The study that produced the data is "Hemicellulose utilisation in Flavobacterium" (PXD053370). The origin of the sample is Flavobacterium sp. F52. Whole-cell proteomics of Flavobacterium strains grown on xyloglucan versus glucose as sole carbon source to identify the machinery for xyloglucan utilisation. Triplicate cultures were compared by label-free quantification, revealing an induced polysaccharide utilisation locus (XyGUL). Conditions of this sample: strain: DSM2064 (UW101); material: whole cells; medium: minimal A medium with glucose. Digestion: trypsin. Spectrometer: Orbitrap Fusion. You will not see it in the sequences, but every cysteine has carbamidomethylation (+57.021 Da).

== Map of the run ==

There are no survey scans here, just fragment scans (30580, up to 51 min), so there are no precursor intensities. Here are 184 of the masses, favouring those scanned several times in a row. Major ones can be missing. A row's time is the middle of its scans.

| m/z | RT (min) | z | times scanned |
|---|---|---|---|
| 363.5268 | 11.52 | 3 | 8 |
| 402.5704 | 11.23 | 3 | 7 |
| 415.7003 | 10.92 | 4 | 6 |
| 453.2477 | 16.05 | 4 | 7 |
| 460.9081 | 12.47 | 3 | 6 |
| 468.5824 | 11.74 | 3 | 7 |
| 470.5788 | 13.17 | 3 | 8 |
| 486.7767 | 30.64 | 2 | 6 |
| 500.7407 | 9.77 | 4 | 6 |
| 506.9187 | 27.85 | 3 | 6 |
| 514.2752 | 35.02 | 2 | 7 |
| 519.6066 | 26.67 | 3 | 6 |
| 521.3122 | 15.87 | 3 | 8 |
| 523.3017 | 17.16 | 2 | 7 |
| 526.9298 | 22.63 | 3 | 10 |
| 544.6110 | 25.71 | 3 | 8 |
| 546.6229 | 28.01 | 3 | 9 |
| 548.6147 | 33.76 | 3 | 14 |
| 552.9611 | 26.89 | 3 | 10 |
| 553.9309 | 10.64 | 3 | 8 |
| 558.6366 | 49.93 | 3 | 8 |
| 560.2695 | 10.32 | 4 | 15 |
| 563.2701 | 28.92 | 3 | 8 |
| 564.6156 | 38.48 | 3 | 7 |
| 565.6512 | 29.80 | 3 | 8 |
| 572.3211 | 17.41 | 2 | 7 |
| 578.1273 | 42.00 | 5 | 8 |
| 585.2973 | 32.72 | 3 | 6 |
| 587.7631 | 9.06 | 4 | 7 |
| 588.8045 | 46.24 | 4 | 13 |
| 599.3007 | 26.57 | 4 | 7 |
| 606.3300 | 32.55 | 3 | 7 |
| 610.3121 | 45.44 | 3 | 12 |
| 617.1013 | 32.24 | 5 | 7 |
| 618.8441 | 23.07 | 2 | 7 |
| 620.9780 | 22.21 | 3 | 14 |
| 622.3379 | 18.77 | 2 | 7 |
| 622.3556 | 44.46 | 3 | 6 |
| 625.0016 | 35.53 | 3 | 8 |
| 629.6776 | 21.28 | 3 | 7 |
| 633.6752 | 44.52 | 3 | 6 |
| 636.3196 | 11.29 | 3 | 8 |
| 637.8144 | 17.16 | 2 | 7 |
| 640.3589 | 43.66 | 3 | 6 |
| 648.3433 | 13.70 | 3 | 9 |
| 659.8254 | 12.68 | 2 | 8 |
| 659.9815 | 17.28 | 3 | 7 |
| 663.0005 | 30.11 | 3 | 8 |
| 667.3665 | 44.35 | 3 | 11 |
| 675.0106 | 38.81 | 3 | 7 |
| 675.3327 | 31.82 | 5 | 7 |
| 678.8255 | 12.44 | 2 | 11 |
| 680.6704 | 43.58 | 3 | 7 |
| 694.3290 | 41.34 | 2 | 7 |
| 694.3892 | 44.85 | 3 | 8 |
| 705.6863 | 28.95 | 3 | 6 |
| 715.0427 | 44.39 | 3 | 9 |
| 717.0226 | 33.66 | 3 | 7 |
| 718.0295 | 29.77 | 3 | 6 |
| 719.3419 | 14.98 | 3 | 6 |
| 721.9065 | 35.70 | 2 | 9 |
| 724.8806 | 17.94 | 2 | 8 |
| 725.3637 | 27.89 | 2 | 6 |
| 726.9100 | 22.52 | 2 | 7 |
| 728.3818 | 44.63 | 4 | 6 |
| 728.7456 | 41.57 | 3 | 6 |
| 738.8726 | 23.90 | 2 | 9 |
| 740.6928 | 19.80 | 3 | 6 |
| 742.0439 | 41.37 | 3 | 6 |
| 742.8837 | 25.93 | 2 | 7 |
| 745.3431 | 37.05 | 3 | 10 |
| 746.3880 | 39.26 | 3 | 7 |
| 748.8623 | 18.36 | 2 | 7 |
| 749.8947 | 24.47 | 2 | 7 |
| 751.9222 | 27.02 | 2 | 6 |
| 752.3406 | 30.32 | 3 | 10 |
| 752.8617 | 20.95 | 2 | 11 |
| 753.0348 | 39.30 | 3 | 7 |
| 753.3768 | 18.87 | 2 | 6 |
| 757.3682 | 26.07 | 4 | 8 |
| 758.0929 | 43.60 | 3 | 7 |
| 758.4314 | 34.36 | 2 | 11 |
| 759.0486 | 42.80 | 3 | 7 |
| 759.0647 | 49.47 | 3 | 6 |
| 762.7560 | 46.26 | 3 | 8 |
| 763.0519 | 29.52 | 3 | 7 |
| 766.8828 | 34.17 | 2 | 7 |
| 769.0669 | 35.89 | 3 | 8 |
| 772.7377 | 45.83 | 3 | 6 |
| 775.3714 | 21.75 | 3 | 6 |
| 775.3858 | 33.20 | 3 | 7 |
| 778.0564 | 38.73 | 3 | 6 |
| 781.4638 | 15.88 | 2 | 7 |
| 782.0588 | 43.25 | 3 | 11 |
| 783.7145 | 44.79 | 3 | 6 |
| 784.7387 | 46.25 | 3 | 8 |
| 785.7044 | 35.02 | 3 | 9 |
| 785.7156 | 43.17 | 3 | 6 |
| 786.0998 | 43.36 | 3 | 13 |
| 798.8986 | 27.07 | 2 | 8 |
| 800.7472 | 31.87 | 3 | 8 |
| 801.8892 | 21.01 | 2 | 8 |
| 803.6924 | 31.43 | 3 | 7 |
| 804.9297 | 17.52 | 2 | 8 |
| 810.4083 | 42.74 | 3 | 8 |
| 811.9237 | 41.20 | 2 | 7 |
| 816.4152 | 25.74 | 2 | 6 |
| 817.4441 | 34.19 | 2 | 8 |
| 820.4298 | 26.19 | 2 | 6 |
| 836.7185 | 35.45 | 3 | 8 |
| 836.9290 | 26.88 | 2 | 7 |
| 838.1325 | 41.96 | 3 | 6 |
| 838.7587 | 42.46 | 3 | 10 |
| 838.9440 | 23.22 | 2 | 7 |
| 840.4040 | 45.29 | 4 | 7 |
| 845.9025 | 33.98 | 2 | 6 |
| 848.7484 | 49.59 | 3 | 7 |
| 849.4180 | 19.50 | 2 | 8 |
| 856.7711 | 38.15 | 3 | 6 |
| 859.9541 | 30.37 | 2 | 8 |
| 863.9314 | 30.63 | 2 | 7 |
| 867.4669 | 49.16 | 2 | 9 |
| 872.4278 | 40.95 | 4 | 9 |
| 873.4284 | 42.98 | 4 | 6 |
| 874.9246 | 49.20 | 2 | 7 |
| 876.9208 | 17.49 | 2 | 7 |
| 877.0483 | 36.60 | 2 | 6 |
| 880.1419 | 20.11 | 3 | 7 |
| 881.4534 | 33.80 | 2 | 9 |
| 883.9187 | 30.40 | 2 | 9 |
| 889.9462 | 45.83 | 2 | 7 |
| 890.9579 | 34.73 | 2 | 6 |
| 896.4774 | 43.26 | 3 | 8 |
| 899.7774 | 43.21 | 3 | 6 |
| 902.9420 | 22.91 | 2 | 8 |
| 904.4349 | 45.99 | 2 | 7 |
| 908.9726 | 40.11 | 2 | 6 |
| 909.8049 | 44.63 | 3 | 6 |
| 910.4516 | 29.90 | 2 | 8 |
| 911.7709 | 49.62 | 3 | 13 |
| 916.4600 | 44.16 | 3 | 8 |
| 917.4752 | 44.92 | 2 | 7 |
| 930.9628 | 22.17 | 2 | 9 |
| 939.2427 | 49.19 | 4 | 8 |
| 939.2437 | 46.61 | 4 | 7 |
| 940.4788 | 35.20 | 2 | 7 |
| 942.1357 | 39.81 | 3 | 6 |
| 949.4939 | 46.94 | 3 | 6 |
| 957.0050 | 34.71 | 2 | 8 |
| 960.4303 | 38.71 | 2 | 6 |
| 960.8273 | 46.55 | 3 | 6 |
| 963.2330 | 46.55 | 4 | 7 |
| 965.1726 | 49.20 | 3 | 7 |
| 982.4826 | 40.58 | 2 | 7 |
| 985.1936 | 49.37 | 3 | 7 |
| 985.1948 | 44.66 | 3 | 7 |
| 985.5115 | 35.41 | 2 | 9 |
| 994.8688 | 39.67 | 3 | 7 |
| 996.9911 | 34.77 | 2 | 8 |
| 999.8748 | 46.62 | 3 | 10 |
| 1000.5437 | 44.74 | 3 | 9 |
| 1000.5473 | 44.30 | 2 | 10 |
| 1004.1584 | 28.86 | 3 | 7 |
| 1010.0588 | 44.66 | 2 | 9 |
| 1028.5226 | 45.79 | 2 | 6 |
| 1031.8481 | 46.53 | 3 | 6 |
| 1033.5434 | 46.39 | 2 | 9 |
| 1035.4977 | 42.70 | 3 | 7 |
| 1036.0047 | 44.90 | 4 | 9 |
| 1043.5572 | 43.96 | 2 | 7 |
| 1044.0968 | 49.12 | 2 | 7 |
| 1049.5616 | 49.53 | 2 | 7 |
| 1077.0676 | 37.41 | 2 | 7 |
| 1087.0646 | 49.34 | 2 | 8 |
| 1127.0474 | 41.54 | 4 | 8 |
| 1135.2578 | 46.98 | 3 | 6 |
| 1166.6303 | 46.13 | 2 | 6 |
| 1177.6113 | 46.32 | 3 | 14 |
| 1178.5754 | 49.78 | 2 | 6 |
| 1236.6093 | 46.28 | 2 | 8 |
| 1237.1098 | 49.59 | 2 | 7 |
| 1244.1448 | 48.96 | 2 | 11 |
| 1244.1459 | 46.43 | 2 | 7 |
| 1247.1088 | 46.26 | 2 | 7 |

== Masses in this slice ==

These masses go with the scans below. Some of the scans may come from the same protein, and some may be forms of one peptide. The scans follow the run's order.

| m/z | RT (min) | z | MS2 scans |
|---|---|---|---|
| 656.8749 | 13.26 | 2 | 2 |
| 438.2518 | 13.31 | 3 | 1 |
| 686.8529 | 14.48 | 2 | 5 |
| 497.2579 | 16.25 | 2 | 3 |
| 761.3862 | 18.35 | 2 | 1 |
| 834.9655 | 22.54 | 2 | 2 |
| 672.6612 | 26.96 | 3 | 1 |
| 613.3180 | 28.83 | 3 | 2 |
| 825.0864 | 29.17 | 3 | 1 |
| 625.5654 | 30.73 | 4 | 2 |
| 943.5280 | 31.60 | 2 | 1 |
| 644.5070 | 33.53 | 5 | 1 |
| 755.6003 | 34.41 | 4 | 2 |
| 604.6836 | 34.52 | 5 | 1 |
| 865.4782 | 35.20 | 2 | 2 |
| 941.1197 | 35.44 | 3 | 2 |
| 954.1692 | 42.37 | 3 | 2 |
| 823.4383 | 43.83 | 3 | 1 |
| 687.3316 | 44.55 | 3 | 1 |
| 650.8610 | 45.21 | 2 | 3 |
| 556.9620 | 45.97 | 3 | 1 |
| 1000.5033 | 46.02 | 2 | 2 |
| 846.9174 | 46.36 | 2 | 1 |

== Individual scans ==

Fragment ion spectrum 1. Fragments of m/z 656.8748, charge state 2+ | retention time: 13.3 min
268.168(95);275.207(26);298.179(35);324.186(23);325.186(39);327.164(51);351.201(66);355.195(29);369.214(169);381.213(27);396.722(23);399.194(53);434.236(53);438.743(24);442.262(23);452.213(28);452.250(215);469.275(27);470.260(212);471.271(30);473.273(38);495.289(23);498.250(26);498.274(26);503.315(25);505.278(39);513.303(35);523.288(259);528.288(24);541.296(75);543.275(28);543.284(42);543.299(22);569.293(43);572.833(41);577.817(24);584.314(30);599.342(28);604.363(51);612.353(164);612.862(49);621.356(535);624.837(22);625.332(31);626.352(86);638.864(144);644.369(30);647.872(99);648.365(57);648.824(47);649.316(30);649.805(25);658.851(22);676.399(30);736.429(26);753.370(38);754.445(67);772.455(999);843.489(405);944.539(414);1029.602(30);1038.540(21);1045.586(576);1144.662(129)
Rank 1: APVTTAPATEVKK, very high
Marked peaks: 268.17: b3+; 275.21: y2+; 351.20: b4-H2O+; 369.21: b4+; 442.26: a5+; 452.25: b5-H2O+; 470.26: b5+; 503.32: y4+; 513.30: a6+; 523.29: y10++; 541.30: b6+; 572.83: y11++; 604.36: y5+; 612.35: y12-H2O++; 621.36: y12++; 626.35: int. PATEVK; 647.87: precursor-H2O++; 648.37: precursor-NH3++; 754.45: y7-H2O+; 772.46: y7+; 843.49: y8+; 944.54: y9+; 1038.54: b11+; 1045.59: y10+; 1144.66: y11+

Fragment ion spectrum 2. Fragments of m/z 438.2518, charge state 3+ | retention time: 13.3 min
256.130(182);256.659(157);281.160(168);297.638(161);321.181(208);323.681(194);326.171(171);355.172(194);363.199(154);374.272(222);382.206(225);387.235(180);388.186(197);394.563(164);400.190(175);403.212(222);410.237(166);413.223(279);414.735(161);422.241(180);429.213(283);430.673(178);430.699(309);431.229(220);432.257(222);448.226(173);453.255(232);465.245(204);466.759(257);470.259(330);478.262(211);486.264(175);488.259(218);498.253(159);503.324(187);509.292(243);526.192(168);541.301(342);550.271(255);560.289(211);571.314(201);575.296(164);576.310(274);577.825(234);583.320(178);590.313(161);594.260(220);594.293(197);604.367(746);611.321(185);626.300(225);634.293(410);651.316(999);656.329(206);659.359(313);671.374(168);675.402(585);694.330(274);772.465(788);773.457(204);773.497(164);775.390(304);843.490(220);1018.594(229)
The same neutral mass as scan 1, at another charge and at about the same time. The peaks in common include scan 1's b5+, b6+, y4+, y5+, y7+ and y8+.
Rank 1: APVTTAPATEVKK, very high
Marked peaks: 374.27: y3+; 432.26: precursor-H2O+++; 470.26: b5+; 498.25: int. PATEV; 503.32: y4+; 541.30: b6+; 604.37: y5+; 675.40: y6+; 772.47: y7+; 843.49: y8+

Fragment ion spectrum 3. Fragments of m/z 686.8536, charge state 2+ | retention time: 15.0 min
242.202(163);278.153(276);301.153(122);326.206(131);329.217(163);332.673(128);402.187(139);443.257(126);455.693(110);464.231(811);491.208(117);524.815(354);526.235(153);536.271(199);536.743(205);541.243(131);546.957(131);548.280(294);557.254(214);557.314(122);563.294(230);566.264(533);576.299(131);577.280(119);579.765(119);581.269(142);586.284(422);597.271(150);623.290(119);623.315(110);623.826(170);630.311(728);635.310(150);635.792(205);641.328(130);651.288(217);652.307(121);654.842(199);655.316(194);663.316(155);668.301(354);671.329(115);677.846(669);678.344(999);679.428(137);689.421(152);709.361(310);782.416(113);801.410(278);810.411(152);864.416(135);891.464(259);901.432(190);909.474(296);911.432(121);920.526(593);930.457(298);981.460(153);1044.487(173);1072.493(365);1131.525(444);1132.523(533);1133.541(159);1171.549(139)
Rank 1: LKSNEHTVWMK, very high
Marked peaks: 278.15: y2+; 329.22: b3+; 332.67: y5++; 443.26: b4+; 464.23: y3+; 548.28: b9++; 557.25: y9-H2O++; 563.29: y4+; 566.26: y9++; 630.31: y10++; 677.85: precursor-H2O++; 678.34: precursor-NH3++; 709.36: b6+; 782.42: a7+; 801.41: y6+; 810.41: b7+; 891.46: b8-H2O+; 909.47: b8+; 930.46: y7+; 1044.49: y8+; 1131.53: y9+; 1132.52: y9+ isotope

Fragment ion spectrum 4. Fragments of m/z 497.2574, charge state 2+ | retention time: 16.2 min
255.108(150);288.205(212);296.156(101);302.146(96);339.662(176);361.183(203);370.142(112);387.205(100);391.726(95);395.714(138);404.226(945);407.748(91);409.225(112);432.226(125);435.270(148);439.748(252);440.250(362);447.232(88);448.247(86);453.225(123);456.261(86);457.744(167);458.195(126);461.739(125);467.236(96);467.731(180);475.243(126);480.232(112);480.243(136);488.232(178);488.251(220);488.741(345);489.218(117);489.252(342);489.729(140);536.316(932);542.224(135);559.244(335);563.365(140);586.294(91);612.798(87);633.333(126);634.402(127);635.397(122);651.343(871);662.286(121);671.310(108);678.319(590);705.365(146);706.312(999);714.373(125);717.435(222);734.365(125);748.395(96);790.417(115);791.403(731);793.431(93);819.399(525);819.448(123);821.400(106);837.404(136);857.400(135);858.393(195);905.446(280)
Rank 1: ADRDTFLR, very high
Marked peaks: 288.21: y2+; 395.71: y6-NH3++; 404.23: y6++; 435.27: y3+; 453.23: y7-NH3++; 458.20: b4+; 461.74: y7++; 488.25: precursor-H2O++; 488.74: precursor-NH3++; 536.32: y4+; 542.22: b5-NH3+; 559.24: b5+; 633.33: y5-H2O+; 651.34: y5+; 678.32: a6+; 706.31: b6+; 790.42: y6-NH3+; 791.40: a7+; 819.40: b7+; 905.45: y7-NH3+

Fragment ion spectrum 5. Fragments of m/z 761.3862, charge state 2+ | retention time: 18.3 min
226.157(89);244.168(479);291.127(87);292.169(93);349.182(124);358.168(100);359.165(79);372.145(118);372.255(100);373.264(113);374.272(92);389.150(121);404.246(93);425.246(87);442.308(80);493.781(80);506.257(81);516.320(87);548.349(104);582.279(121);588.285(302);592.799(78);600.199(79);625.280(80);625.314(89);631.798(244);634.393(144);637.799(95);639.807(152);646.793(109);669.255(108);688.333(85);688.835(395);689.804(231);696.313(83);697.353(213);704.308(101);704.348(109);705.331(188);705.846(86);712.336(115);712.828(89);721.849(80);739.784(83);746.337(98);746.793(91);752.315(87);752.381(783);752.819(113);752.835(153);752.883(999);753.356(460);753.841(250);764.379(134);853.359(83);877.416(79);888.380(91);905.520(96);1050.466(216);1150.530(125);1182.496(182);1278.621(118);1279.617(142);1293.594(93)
Rank 1: EMQLDRDVYKPK, very high
Marked peaks: 226.16: y2-H2O+; 244.17: y2+; 372.26: y3+; 389.15: b3+; 634.39: y5+; 639.81: b10++; 688.33: b11++; 752.38: precursor-H2O++; 752.88: precursor-NH3++; 888.38: b7+; 905.52: y7+; 1150.53: b9+; 1278.62: b10+; 1279.62: b10+ isotope

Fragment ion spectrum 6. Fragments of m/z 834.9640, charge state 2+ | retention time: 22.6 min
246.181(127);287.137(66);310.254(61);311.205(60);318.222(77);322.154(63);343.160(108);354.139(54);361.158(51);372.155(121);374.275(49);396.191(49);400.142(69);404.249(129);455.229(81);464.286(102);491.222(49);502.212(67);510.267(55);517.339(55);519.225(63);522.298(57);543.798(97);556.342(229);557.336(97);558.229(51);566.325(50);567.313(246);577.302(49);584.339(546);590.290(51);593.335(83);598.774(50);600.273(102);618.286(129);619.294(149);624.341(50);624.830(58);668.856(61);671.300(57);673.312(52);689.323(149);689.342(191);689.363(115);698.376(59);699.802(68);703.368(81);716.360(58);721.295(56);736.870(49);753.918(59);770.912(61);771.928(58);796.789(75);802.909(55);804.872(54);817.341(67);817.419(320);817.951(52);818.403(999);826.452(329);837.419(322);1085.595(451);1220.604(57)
Rank 1: KLDNIPTQNQISAVK, high
Marked peaks: 246.18: y2+; 343.16: int. LDN; 404.25: y4+; 517.34: y5+; 556.34: a5+; 566.33: b5-H2O+; 567.31: b5-NH3+; 584.34: b5+; 624.34: b11-H2O++; 624.83: b11-NH3++; 703.37: b13-H2O++; 770.91: y14++; 826.45: precursor-NH3++; 1085.60: y10+

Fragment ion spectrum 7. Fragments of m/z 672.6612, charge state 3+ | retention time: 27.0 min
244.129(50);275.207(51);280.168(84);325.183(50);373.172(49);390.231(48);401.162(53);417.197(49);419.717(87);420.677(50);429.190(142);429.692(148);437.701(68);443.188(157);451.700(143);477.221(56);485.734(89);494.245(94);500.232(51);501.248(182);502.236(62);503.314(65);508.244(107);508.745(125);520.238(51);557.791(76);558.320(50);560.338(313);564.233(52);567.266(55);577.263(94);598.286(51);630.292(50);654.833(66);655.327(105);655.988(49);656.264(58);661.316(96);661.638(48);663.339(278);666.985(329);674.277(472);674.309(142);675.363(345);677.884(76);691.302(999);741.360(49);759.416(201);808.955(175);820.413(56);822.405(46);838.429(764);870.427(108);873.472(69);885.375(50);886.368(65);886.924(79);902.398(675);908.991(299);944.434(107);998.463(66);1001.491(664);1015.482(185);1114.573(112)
Rank 1: KDEFGNPNIYYDGLDKK, very high
Marked peaks: 244.13: b2+; 275.21: y2+; 373.17: b3+; 390.23: y3+; 401.16: int. DGLD; 419.72: y7++; 443.19: b8-NH3++; 451.70: b8++; 501.25: y8++; 503.31: y4+; 508.24: b9++; 508.75: b9++ isotope; 520.24: b4+; 557.79: y9++; 560.34: y5+; 577.26: b5+; 663.34: y11++; 666.99: precursor-NH3+++; 674.28: b6-NH3+; 675.36: y6+; 691.30: b6+; 820.41: y7-H2O+; 822.41: y14++; 838.43: y7+; 885.38: b8-NH3+; 886.92: y15++; 902.40: b8+; 944.43: y16++; 998.46: b9-NH3+; 1001.49: y8+; 1015.48: b9+; 1114.57: y9+

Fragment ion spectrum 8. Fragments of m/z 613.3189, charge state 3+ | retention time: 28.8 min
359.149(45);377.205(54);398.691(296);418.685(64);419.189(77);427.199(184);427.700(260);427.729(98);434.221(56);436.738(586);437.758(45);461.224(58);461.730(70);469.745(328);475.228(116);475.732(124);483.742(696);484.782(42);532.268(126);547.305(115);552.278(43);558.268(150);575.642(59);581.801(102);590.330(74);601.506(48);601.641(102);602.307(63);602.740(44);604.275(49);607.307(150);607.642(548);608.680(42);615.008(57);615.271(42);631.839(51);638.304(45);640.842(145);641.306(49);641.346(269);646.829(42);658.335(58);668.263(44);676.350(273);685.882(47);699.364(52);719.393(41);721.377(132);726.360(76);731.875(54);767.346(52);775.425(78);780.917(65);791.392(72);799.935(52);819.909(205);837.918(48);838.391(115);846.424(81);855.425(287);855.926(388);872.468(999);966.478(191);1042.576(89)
Rank 1: KAGWDTHGLPVELGTEK, very high
Marked peaks: 377.21: y3+; 398.69: b7++; 418.69: b8-NH3++; 427.20: b8++; 427.73: y8-H2O++; 434.22: y4+; 436.74: y8++; 475.23: b9-NH3++; 475.73: b9-NH3++ isotope; 483.74: b9++; 532.27: b10++; 547.31: y5+; 558.27: b5+; 581.80: b11++; 590.33: y11++; 607.31: precursor-H2O+++; 607.64: precursor-NH3+++; 631.84: y12-H2O++; 640.84: y12++; 641.31: b6-H2O+; 658.34: y6-H2O+; 676.35: y6+; 775.43: y7+; 791.39: y14++; 819.91: y15++; 837.92: b16-NH3++; 846.42: b16++; 855.43: y16++; 855.93: y16++ isotope; 872.47: y8+; 966.48: b9+; 1042.58: y10+

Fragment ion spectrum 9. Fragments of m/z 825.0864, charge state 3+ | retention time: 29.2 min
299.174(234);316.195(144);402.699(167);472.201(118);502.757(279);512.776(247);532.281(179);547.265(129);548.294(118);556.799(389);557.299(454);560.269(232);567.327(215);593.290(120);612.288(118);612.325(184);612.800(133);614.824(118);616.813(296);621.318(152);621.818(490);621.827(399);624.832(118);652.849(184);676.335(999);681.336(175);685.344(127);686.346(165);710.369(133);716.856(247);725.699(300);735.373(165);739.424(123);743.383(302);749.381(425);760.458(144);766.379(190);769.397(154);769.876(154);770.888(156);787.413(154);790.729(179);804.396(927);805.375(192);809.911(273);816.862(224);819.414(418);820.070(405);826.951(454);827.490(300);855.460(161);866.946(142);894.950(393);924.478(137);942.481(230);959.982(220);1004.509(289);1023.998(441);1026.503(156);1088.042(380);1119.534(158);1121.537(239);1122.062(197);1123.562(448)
Rank 1: NIAKEEGISVAELDSIQGSGKDGR, very high
Marked peaks: 299.17: b3+; 402.70: y8++; 502.76: y10++; 532.28: y5+; 548.29: b11-NH3++; 556.80: b11++; 557.30: b11++ isotope; 560.27: y11++; 612.80: b12-NH3++; 616.81: y12++; 621.32: b12++; 676.34: y7+; 681.34: y13++; 685.34: b6+; 716.86: y14++; 725.70: y21+++; 735.37: b14++; 749.38: y22+++; 766.38: y15++; 769.88: b15-H2O++; 804.40: y8+; 809.91: y16++; 819.41: precursor-NH3+++; 855.46: b8+; 894.95: y18++; 924.48: b9-H2O+; 942.48: b9+; 1004.51: y10+; 1024.00: y20++; 1088.04: y21++; 1119.53: y11+; 1123.56: y22++

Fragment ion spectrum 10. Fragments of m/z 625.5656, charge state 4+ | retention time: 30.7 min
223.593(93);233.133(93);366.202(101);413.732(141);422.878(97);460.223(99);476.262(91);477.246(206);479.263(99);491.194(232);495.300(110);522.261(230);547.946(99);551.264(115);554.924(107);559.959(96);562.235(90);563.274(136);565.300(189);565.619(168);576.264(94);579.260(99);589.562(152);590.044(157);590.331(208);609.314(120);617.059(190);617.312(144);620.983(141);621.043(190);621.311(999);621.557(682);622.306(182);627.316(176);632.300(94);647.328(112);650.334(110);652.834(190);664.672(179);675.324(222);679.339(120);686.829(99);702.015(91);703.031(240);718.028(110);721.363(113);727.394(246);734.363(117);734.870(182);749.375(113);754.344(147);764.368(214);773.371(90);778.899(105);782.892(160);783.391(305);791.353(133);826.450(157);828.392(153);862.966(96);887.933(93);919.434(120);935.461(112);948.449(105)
Rank 1: QQHNALDKPYSVYEVHLGSWK, very high
Marked peaks: 413.73: y7++; 460.22: y4-NH3+; 477.25: y4+; 491.19: b4-NH3+; 522.26: y13+++; 551.26: y9-NH3++; 562.24: b5-NH3+; 579.26: b5+; 590.33: y5+; 609.31: y10++; 621.31: precursor-NH3++++; 621.56: precursor-NH3++++ isotope; 652.83: y11++; 664.67: y17+++; 675.32: b6-NH3+; 727.39: y6+; 734.36: y12++; 734.87: y12++ isotope; 764.37: b13-NH3++; 782.89: y13++; 826.45: y7+; 828.39: b14-H2O++; 935.46: b8+

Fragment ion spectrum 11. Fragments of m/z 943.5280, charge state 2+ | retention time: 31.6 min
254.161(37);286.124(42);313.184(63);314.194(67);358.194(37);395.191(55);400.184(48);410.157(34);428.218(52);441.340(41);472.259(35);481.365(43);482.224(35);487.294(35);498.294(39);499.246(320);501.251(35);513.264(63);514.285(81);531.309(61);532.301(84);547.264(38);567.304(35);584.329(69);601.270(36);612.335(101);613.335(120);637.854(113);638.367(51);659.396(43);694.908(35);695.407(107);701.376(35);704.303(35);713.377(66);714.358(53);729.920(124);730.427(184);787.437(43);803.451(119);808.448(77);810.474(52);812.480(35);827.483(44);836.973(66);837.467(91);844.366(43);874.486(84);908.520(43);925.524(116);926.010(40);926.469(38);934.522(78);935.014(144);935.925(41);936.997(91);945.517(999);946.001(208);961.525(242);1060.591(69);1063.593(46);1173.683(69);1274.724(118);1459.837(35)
Rank 1: NVVDAITLVSASGKPMKR, very high
Marked peaks: 313.18: b3+; 428.22: b4+; 472.26: y9-H2O++; 482.22: b5-NH3+; 499.25: b5+; 514.29: y4-NH3+; 531.31: y4+; 612.34: b6+; 637.85: y12++; 659.40: y5+; 713.38: b7+; 729.92: y14++; 730.43: y14++ isotope; 787.44: y15++; 803.45: y7+; 808.45: b8-H2O+; 836.97: y16++; 837.47: y16++ isotope; 874.49: y8+; 908.52: b9-NH3+; 925.52: b9+; 934.52: precursor-H2O++; 935.01: precursor-NH3++; 961.53: y9+; 1060.59: y10+; 1173.68: y11+; 1274.72: y12+

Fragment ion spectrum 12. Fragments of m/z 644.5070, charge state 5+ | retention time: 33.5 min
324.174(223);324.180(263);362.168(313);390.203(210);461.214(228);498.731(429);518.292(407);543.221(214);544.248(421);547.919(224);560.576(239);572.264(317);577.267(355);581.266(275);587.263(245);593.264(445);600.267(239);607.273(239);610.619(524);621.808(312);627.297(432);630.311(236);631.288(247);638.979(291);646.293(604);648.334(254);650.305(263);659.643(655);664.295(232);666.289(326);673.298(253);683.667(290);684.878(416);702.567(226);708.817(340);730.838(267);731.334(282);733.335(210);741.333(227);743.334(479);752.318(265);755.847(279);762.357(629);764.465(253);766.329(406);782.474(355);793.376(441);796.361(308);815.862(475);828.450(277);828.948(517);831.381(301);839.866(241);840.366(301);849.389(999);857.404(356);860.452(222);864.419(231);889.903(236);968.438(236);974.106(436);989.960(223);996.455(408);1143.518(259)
Rank 1: AKVDAFIDHHLQDSHDFVFFSDEKENK, very high
Marked peaks: 324.17: y5++; 362.17: int. DFV; 498.73: y8++; 518.29: y4+; 547.92: y13+++; 572.26: y9++; 610.62: b16+++; 621.81: y10++; 630.31: y5-NH3+; 659.64: b17+++; 741.33: y18+++; 762.36: y6+; 831.38: y7-H2O+; 849.39: y7+; 860.45: b8+; 974.11: y24+++; 996.46: y8+; 1143.52: y9+

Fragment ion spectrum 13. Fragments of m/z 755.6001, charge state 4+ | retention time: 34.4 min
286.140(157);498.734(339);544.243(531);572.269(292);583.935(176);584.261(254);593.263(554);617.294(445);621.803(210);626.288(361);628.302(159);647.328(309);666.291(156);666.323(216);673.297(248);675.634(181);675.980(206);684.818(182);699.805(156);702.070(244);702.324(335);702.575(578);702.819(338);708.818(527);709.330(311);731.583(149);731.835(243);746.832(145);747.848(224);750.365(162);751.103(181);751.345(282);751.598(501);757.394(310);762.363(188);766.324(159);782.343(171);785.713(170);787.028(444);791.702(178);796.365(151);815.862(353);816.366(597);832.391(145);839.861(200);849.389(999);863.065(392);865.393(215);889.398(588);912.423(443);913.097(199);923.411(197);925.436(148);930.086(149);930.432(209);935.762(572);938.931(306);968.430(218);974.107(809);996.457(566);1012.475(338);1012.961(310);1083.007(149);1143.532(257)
Compared with scan 12, this peptide measures about 199.13 Da lighter. Recurring here: that scan's y6+, y7+, y8+, y8++, y9+, y9++, y10++ and y24+++. Moved by the same mass, divided by the ion's charge: that scan's b16+++ to 544.24 (b14+++ here), b17+++ to 593.26 (b15+++ here).
Rank 1: VDAFIDHHLQDSHDFVFFSDEKENK, very high
Marked peaks: 286.14: b3+; 498.73: y8++; 544.24: b14+++; 572.27: y9++; 593.26: b15+++; 621.80: y10++; 626.29: b16+++; 647.33: y5+; 751.10: precursor-H2O++++; 751.35: precursor-NH3++++; 751.60: precursor-NH3++++ isotope; 762.36: y6+; 787.03: y19+++; 791.70: b20+++; 815.86: b14++; 816.37: b14++ isotope; 849.39: y7+; 863.07: y21+++; 889.40: b15++; 930.43: b16-NH3++; 935.76: y23+++; 938.93: b16++; 974.11: y24+++; 996.46: y8+; 1012.48: b17++; 1143.53: y9+

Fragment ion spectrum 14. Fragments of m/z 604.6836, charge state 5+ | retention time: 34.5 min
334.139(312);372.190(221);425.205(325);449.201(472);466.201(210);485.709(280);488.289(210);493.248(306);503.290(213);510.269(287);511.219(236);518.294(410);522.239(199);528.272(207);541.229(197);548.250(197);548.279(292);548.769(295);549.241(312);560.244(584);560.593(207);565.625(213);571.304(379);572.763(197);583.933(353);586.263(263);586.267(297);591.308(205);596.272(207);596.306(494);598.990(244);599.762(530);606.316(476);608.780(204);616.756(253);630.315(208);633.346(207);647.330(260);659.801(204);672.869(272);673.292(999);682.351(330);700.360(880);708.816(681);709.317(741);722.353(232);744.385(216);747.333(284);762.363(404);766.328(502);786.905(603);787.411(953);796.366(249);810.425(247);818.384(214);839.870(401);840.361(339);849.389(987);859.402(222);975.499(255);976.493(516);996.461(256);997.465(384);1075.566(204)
Same neutral mass as scan 13, in a different charge state and at about the same time. Shared peaks include scan 13's y5+, y6+, y7+ and y8+.
Rank 1: VDAFIDHHLQDSHDFVFFSDEKENK, low
Marked peaks: 372.19: y3-H2O+; 425.21: y7++; 518.29: y4+; 528.27: b5-H2O+; 630.32: y5-NH3+; 647.33: y5+; 762.36: y6+; 849.39: y7+; 996.46: y8+

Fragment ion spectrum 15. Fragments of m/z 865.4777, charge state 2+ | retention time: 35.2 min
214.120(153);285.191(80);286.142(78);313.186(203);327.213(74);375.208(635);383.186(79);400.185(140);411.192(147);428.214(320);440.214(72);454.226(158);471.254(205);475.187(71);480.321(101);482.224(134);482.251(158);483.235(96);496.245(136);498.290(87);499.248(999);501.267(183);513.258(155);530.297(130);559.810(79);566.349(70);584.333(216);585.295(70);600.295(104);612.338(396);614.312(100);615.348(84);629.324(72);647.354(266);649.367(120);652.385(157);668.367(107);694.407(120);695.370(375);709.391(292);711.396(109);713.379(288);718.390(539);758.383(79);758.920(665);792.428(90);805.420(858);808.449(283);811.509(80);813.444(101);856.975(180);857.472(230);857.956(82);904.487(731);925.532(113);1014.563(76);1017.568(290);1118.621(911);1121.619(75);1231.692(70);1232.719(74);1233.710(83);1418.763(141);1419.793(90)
Compared with scan 11, this peptide measures about 156.10 Da lighter. The peaks in common include that scan's b3+, b4+, b5+, b6+, b7+ and b9+. Moved by the same mass: scan 11's y4+ to 375.21 (y3+ here), y7+ to 647.35 (y6+ here), y8+ to 718.39 (y7+ here), y9+ to 805.42 (y8+ here), y10+ to 904.49 (y9+ here).
Rank 1: NVVDAITLVSASGKPMK, very high
Marked peaks: 214.12: b2+; 285.19: a3+; 313.19: b3+; 375.21: y3+; 411.19: b4-NH3+; 428.21: b4+; 471.25: a5+; 482.22: b5-NH3+; 499.25: b5+; 559.81: y11++; 612.34: b6+; 647.35: y6+; 695.37: b7-H2O+; 709.39: y14++; 713.38: b7+; 718.39: y7+; 758.92: y15++; 792.43: b16++; 805.42: y8+; 808.45: y16++; 856.98: precursor-NH3++; 857.47: precursor-NH3++ isotope; 904.49: y9+; 925.53: b9+; 1017.57: y10+; 1118.62: y11+; 1231.69: y12+

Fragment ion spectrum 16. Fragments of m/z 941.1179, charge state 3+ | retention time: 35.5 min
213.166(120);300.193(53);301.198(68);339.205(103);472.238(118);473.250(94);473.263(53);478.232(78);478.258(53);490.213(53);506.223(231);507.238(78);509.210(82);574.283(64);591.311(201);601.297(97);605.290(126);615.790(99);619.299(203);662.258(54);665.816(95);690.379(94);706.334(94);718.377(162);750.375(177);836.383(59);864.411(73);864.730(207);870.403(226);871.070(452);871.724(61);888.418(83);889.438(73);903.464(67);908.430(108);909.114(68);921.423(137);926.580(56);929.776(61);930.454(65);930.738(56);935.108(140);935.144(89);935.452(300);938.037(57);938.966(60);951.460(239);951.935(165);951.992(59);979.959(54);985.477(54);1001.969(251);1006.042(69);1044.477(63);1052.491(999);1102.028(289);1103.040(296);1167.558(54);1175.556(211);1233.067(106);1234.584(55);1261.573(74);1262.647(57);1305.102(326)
Rank 1: VISGDFVTTEDGTGIVHTAPTFGADDAK, high
Marked peaks: 300.19: b3+; 339.21: b4-H2O+; 472.24: b5+; 591.31: a6+; 601.30: b6-H2O+; 615.79: y12++; 619.30: b6+; 690.38: a7+; 718.38: b7+; 750.38: y15++; 870.40: y26+++; 921.42: y9+; 935.11: precursor-H2O+++; 935.45: precursor-NH3+++; 951.46: y19++; 1001.97: y20++; 1052.49: y21++; 1102.03: y22++; 1175.56: y23++; 1233.07: y24++; 1261.57: y25++; 1305.10: y26++

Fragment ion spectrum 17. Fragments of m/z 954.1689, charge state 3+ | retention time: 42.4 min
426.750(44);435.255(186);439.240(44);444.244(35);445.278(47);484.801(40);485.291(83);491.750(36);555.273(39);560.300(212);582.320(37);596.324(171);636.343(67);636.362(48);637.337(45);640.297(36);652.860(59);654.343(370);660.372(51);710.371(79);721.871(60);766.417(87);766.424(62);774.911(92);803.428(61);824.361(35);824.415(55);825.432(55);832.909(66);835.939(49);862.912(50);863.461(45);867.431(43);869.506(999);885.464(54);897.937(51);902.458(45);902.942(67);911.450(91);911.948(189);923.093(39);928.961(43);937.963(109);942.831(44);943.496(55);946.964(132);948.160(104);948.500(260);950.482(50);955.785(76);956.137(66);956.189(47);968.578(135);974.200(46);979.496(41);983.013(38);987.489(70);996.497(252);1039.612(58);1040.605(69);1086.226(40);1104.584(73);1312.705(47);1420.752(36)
Rank 1: EAKPEVPPMLVLDEN(deam)GTAVPLVDLQGK, high
Marked peaks: 426.75: y8-NH3++; 435.26: y8++; 445.28: y4+; 484.80: y9++; 555.27: b5+; 560.30: y5+; 596.32: b11++; 636.34: b6-H2O+; 652.86: b12++; 654.34: b6+; 710.37: b13++; 774.91: b14++; 869.51: y8+; 902.46: b17-H2O++; 902.94: b17-NH3++; 911.45: b17++; 911.95: b17++ isotope; 937.96: b18-H2O++; 946.96: b18++; 948.16: precursor-H2O+++; 948.50: precursor-NH3+++; 968.58: y9+; 979.50: b9+; 987.49: b19-H2O++; 996.50: b19++; 1039.61: y10+; 1312.71: y13+

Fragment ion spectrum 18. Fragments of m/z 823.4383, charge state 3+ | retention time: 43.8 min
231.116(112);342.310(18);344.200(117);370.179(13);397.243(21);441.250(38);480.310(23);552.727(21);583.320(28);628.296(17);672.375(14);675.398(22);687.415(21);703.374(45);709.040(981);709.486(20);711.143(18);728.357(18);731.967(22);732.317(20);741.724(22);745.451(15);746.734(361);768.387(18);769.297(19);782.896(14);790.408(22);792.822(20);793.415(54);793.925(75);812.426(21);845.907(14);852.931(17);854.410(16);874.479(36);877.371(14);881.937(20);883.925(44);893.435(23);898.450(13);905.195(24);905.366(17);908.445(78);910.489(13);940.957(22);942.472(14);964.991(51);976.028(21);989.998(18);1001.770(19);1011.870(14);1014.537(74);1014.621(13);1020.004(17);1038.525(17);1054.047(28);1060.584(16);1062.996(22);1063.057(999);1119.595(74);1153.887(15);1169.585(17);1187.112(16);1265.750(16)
Rank 1: VMIPVLDDNQRAEIEAISDLVK, high
Marked peaks: 231.12: b2+; 344.20: b3+; 441.25: b4+; 672.38: y12++; 709.04: y19+++; 745.45: y7+; 746.73: y20+++; 790.41: y21+++; 793.42: y14++; 874.48: y8+; 908.45: y16++; 964.99: y17++; 1014.54: y18++; 1054.05: y19-H2O++; 1063.06: y19++; 1119.60: y20++

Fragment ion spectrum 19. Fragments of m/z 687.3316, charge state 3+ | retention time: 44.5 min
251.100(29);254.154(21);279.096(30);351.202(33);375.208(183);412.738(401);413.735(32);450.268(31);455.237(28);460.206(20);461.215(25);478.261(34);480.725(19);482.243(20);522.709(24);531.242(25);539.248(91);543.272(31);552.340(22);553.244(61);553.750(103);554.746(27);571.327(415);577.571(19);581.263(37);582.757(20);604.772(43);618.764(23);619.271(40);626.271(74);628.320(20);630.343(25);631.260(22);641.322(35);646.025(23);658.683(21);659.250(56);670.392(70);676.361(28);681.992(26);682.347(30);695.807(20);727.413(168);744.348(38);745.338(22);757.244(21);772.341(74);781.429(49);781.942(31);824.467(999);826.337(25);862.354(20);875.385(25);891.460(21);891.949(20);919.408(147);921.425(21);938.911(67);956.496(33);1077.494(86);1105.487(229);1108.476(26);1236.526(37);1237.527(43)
Rank 1: DYWGHIFWMPGVPVPMK, very high
Marked peaks: 251.10: a2+; 279.10: b2+; 351.20: int. PGVP; 375.21: y3+; 412.74: y8++; 450.27: int. PGVPV; 455.24: int. GHIF; 460.21: b7++; 478.26: y9++; 553.24: b8++; 571.33: y5+; 618.76: b9++; 631.26: a5+; 659.25: b5+; 670.39: y6+; 695.81: b11++; 727.41: y7+; 744.35: a6+; 745.34: b12++; 772.34: b6+; 824.47: y8+; 891.46: y15++; 919.41: b7+; 1077.49: a8+; 1105.49: b8+; 1236.53: b9+; 1237.53: b9+ isotope

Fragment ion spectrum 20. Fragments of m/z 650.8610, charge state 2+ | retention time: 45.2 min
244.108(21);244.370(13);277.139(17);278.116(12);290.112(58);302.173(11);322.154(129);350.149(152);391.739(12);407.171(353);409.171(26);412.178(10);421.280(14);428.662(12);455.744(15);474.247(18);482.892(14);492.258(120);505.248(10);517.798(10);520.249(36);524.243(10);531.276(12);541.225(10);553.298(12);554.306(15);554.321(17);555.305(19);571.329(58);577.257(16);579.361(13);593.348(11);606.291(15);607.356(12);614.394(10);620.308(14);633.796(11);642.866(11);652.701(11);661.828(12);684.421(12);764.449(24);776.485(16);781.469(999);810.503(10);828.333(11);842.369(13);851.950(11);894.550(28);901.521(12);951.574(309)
Rank 1: YWGIPLPIWR, very high
Marked peaks: 244.11: int. WG; 322.15: a2+; 350.15: b2+; 407.17: b3+; 421.28: int. IPLP; 492.26: a4+; 520.25: b4+; 554.31: y4-NH3+; 571.33: y4+; 607.36: int. PLPIW; 684.42: y5+; 764.45: y6-NH3+; 781.47: y6+; 894.55: y7+; 951.57: y8+

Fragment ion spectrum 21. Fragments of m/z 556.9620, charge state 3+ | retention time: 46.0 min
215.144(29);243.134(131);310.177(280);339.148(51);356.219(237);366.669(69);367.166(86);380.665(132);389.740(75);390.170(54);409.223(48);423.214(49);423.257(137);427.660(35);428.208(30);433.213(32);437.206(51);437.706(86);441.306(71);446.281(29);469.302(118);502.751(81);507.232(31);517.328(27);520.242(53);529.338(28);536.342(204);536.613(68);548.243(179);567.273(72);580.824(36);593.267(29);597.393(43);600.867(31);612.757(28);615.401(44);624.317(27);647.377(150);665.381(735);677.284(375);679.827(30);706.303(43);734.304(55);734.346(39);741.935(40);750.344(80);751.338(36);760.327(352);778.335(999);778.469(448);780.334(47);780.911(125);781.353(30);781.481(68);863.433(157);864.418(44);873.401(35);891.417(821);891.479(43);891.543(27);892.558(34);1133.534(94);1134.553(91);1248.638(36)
Rank 1: DRFEETLLELLKY, very high
Marked peaks: 243.13: int. LE; 310.18: y2+; 339.15: b5++; 356.22: int. LLE; 380.67: b6-H2O++; 389.74: y6++; 423.26: y3+; 437.21: b7-H2O++; 437.71: b7-NH3++; 446.28: y7++; 469.30: int. LLEL; 502.75: b8++; 536.34: y4+; 548.24: b4+; 567.27: b9++; 647.38: y5-H2O+; 665.38: y5+; 677.28: b5+; 760.33: b6-H2O+; 778.34: b6+; 778.47: y6+; 873.40: b7-H2O+; 891.42: b7+; 891.54: y7+; 1133.53: b9+

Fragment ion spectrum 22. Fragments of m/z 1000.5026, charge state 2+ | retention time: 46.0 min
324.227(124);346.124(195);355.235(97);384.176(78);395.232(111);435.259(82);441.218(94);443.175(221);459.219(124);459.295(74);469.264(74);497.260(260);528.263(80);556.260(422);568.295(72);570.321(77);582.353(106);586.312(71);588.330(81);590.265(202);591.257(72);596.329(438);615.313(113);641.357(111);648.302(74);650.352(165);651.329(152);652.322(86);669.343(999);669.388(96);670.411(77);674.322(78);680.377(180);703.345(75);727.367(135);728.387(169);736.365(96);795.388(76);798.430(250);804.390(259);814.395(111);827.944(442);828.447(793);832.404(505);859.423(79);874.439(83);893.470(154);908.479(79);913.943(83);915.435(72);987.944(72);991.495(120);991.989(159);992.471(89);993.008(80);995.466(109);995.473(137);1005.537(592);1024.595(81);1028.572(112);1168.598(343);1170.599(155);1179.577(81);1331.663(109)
Rank 1: TDEPLLYYPLDSWFIK, very high
Marked peaks: 324.23: int. PLL; 346.12: b3+; 443.18: b4+; 528.26: a5+; 556.26: b5+; 650.35: int. PLLYY; 651.33: b6-H2O+; 669.34: b6+; 680.38: y5+; 814.40: b7-H2O+; 827.94: y13++; 828.45: y13++ isotope; 832.40: b7+; 908.48: y7+; 991.50: precursor-H2O++; 991.99: precursor-NH3++; 995.47: b8+; 1005.54: y8+; 1168.60: y9+; 1331.66: y10+

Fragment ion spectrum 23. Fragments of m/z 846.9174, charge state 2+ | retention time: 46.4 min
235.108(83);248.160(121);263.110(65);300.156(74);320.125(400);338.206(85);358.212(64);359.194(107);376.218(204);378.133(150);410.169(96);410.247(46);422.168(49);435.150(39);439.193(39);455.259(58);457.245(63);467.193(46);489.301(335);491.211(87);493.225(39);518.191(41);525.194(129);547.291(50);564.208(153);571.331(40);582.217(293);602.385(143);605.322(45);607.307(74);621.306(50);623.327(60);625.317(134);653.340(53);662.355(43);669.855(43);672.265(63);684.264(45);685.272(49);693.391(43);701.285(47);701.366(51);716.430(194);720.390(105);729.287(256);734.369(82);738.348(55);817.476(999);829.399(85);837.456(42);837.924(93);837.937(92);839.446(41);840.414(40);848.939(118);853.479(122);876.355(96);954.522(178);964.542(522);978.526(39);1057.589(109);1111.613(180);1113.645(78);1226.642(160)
Rank 1: GFDFDFFTNILQTK, very high
Marked peaks: 248.16: y2+; 320.13: b3+; 358.21: y3-H2O+; 359.19: y3-NH3+; 376.22: y3+; 410.17: int. FDF; 467.19: b4+; 489.30: y4+; 525.19: int. FDFD; 564.21: b5-H2O+; 582.22: b5+; 602.39: y5+; 716.43: y6+; 729.29: b6+; 817.48: y7+; 876.36: b7+; 964.54: y8+; 1111.61: y9+; 1226.64: y10+

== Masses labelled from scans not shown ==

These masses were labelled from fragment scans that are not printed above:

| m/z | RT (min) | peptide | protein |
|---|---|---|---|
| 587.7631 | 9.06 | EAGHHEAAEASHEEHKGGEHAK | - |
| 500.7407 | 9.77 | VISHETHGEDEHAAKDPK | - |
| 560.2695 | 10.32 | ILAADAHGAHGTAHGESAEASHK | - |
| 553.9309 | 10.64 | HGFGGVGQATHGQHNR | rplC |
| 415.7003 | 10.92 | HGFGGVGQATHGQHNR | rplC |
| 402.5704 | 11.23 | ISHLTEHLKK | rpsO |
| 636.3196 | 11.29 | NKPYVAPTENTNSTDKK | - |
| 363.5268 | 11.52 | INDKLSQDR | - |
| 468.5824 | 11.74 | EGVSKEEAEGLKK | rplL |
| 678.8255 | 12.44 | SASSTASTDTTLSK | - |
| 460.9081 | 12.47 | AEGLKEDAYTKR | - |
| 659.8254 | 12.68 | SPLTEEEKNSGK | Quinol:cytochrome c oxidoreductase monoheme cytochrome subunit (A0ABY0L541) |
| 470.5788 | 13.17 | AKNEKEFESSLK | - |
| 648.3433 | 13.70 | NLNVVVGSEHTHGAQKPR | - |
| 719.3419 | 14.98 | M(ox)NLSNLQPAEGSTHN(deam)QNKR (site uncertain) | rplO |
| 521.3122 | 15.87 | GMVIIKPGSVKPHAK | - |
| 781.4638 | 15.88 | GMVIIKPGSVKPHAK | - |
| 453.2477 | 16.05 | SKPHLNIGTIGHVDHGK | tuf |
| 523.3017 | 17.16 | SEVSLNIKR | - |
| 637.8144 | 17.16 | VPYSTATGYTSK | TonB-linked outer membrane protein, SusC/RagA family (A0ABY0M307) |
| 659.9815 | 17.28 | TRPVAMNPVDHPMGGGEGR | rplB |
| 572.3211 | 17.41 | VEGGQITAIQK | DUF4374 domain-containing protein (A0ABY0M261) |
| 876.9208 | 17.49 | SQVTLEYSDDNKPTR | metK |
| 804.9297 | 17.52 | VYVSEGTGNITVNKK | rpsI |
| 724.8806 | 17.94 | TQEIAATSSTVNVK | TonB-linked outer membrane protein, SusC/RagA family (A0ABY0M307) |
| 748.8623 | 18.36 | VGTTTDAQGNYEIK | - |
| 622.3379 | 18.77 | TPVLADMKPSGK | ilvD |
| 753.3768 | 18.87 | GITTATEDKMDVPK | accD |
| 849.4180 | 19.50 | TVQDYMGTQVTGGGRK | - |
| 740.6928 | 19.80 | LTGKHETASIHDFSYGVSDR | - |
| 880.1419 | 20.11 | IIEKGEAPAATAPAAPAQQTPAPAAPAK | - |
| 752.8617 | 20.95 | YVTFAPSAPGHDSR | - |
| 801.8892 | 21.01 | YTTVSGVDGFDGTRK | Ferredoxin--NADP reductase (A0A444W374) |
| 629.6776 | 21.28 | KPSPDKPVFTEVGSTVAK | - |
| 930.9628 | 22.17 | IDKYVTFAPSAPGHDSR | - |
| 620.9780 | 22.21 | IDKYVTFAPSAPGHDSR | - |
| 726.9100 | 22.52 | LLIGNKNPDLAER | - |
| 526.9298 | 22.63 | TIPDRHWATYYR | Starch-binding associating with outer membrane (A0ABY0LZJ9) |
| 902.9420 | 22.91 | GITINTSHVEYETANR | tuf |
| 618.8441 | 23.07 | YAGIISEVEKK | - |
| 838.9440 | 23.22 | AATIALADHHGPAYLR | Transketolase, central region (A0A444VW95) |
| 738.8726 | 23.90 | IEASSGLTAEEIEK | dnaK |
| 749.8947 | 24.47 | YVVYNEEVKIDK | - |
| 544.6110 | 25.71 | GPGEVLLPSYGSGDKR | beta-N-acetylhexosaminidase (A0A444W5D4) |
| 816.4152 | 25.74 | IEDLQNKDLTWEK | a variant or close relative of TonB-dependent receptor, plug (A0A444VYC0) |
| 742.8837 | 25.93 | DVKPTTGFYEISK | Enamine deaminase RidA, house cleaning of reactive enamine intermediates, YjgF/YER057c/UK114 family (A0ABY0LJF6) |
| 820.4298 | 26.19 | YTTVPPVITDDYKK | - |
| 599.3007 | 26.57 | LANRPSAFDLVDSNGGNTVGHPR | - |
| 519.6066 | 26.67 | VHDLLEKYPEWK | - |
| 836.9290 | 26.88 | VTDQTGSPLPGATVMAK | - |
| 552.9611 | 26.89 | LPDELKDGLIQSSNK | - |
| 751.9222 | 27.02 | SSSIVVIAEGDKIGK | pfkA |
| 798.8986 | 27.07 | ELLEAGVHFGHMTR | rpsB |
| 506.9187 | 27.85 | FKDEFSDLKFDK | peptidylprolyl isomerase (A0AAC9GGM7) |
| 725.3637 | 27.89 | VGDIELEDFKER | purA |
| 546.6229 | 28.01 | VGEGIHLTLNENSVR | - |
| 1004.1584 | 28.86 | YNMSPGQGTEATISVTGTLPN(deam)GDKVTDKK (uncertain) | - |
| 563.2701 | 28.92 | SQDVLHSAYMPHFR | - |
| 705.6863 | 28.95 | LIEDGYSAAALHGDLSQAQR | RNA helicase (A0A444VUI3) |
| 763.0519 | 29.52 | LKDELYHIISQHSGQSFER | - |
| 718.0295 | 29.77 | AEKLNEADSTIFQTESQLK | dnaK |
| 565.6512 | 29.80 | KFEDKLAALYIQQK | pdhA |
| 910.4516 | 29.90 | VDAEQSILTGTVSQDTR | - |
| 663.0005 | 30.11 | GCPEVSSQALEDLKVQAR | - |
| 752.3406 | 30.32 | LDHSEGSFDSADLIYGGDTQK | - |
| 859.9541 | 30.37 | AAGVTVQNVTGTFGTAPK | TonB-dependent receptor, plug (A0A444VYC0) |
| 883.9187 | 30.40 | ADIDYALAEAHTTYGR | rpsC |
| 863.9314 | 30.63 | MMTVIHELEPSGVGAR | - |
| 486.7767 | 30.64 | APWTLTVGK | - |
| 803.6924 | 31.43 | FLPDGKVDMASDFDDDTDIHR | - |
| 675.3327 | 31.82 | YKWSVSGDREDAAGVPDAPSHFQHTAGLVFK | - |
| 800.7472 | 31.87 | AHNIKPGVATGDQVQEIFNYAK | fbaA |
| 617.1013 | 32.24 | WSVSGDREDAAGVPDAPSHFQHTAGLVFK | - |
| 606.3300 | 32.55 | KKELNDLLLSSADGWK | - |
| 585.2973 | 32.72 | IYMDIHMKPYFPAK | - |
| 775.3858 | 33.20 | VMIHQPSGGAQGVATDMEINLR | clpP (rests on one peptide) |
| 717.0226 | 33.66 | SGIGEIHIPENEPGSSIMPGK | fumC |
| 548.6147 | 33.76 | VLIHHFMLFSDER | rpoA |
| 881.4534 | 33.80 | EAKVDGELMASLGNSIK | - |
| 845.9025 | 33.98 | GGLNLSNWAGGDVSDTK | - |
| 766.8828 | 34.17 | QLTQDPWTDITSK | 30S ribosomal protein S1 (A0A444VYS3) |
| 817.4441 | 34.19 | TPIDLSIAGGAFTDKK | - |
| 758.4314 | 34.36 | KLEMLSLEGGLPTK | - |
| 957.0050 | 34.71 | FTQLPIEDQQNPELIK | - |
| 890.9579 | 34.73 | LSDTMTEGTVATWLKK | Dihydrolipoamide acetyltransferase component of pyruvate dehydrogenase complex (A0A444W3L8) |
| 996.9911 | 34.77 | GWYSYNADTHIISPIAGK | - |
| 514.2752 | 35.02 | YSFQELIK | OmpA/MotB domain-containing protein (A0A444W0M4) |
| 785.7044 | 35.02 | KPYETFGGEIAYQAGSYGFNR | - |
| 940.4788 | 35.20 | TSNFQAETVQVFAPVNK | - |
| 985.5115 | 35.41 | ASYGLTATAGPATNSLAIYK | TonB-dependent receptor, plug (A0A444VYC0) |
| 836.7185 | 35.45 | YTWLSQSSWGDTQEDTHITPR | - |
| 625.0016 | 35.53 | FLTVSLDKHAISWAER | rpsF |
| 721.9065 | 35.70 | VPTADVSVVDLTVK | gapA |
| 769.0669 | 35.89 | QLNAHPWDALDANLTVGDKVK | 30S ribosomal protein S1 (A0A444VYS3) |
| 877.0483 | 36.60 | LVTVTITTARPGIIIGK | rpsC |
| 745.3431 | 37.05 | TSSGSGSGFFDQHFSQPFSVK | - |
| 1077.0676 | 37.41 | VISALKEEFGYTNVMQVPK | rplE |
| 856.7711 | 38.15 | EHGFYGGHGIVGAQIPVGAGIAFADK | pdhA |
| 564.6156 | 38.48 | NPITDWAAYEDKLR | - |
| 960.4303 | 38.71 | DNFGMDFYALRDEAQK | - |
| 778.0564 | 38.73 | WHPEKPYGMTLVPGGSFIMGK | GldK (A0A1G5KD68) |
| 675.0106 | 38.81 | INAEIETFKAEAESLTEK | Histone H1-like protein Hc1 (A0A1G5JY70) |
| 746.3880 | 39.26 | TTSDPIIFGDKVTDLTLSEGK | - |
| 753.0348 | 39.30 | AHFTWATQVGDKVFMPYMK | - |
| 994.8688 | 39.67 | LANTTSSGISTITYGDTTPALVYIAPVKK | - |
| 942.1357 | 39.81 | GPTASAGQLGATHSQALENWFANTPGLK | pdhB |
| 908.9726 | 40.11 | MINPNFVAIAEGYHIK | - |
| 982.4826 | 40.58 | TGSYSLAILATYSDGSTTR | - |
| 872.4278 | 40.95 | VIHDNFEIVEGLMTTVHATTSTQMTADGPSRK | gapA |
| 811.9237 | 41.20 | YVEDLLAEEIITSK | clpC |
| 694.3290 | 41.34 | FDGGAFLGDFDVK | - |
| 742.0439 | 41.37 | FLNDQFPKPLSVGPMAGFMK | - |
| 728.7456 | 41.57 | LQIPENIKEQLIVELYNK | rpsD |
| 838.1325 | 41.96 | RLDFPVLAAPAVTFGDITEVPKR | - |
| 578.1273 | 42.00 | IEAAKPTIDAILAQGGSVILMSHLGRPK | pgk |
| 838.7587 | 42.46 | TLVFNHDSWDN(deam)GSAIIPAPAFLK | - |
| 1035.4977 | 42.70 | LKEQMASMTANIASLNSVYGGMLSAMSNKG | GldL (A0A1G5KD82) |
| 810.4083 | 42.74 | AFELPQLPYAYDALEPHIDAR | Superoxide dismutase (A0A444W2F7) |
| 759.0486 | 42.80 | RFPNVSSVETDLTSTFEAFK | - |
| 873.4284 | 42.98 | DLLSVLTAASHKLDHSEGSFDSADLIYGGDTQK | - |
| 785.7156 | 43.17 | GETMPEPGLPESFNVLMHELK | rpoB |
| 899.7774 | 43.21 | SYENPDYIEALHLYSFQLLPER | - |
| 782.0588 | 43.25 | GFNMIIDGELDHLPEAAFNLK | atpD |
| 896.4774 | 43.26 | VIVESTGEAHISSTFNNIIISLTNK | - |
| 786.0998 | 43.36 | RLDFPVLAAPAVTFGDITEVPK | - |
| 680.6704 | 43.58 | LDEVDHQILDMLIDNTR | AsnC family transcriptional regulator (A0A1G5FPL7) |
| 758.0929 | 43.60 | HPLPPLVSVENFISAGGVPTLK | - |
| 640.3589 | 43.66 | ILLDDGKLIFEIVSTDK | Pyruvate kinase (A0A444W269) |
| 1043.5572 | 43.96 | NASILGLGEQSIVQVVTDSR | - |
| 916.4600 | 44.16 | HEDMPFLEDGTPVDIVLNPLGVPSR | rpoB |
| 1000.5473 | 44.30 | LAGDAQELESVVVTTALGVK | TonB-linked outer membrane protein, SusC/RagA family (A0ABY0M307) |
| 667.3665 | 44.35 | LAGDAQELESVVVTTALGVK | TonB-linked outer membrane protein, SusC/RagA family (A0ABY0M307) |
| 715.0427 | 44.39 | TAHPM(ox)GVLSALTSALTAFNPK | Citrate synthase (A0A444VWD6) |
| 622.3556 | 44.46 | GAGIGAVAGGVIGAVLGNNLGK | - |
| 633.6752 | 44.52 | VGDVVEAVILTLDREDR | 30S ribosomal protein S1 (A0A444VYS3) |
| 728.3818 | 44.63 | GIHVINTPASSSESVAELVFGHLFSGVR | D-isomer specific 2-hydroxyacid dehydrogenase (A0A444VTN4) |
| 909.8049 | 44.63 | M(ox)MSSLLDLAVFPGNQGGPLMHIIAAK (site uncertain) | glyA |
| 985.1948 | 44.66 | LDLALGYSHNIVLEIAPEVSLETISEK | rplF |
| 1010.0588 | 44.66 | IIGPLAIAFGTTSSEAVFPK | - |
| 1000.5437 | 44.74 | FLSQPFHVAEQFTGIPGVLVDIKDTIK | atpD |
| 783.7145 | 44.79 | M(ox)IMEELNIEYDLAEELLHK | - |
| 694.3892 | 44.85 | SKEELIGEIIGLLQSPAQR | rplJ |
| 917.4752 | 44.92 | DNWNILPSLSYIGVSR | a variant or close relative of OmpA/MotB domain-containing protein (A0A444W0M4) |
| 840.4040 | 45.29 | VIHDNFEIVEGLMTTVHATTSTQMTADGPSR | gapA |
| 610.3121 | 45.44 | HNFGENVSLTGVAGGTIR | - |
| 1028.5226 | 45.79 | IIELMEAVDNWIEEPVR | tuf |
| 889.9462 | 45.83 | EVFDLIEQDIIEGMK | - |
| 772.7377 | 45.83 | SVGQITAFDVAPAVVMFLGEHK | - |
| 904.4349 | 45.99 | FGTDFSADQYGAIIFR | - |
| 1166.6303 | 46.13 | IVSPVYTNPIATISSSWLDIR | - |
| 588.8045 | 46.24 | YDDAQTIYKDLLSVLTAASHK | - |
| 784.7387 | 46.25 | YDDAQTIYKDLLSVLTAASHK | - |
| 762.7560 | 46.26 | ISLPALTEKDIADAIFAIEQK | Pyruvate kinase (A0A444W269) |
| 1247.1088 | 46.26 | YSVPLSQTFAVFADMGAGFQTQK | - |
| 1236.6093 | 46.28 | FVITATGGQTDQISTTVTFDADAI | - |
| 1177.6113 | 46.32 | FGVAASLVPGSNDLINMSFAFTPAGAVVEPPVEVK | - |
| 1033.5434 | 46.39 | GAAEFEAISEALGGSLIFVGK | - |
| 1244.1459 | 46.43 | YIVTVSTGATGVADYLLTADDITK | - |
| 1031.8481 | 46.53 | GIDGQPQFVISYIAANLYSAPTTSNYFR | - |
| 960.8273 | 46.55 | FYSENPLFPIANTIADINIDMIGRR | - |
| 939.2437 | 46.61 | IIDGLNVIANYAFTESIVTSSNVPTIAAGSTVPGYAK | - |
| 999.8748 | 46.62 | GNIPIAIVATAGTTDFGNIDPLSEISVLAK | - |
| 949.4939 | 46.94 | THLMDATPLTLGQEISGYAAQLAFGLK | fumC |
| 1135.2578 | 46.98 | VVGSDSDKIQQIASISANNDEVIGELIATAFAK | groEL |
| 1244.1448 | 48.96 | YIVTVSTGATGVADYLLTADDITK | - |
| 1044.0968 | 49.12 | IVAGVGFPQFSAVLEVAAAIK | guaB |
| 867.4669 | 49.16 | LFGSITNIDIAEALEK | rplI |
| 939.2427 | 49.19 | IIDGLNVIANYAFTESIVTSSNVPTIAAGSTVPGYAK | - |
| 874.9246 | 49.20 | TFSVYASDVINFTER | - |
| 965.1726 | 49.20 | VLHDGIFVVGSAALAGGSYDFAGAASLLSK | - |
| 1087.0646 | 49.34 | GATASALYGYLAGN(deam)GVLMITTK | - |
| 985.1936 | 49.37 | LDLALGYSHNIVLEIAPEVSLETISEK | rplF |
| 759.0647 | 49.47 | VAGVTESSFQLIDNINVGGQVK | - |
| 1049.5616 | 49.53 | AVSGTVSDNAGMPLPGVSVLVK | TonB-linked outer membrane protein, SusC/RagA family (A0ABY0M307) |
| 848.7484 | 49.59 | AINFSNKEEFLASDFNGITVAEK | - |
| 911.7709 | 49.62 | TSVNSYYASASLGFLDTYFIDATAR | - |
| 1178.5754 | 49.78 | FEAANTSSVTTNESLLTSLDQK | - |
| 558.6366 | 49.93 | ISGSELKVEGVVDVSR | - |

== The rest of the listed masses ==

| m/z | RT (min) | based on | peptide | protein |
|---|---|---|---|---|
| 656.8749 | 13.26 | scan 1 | APVTTAPATEVKK | - |
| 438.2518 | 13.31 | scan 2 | APVTTAPATEVKK | - |
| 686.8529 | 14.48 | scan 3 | LKSNEHTVWMK | DUF3347 domain-containing protein (A0ABY0M0E7) |
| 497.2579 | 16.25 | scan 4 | ADRDTFLR | - |
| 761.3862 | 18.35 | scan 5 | EMQLDRDVYKPK | - |
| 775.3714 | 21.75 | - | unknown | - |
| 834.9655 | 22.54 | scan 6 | KLDNIPTQNQISAVK | - |
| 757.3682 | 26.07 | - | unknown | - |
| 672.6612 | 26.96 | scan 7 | KDEFGNPNIYYDGLDKK | - |
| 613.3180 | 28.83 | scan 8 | KAGWDTHGLPVELGTEK | ileS |
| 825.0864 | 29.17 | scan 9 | NIAKEEGISVAELDSIQGSGKDGR | - |
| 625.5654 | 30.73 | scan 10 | QQHNALDKPYSVYEVHLGSWK | - |
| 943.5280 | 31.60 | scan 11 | NVVDAITLVSASGKPMKR | ileS |
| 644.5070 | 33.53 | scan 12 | AKVDAFIDHHLQDSHDFVFFSDEKENK | atpB |
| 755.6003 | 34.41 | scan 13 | VDAFIDHHLQDSHDFVFFSDEKENK | atpB |
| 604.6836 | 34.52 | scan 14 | VDAFIDHHLQDSHDFVFFSDEKENK (uncertain) | atpB, if the peptide is right |
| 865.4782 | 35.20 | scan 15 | NVVDAITLVSASGKPMK | ileS |
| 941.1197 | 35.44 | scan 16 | VISGDFVTTEDGTGIVHTAPTFGADDAK | ileS |
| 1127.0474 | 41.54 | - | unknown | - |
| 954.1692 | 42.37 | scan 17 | EAKPEVPPMLVLDEN(deam)GTAVPLVDLQGK | ileS |
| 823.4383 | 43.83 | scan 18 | VMIPVLDDNQRAEIEAISDLVK | ileS |
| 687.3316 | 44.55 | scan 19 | DYWGHIFWMPGVPVPMK | atpB |
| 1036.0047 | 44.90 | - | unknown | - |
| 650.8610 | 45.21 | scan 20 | YWGIPLPIWR | ileS |
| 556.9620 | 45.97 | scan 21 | DRFEETLLELLKY | - |
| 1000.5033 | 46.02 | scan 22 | TDEPLLYYPLDSWFIK | ileS |
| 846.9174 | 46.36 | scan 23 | GFDFDFFTNILQTK | - |
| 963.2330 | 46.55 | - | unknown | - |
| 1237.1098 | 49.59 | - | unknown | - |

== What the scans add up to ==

- Scans 8, 11, 15, 16, 17, 18, 20 and 22: 8 peptides of Isoleucine--tRNA ligase (ileS, A0ABY0LDL5, Flavobacterium anhuiense). These scans cover residues 84-100, 344-371, 375-401, 459-474, 518-527, 582-599 and 922-943 of its 1133 residues.
- Scans 12, 13 and 19: 3 peptides of ATP synthase subunit a (atpB, A0AAC9CYT7, Flavobacterium anhuiense). These scans cover residues 62-88 and 272-288 of its 391 residues. Scan 14 may belong here too.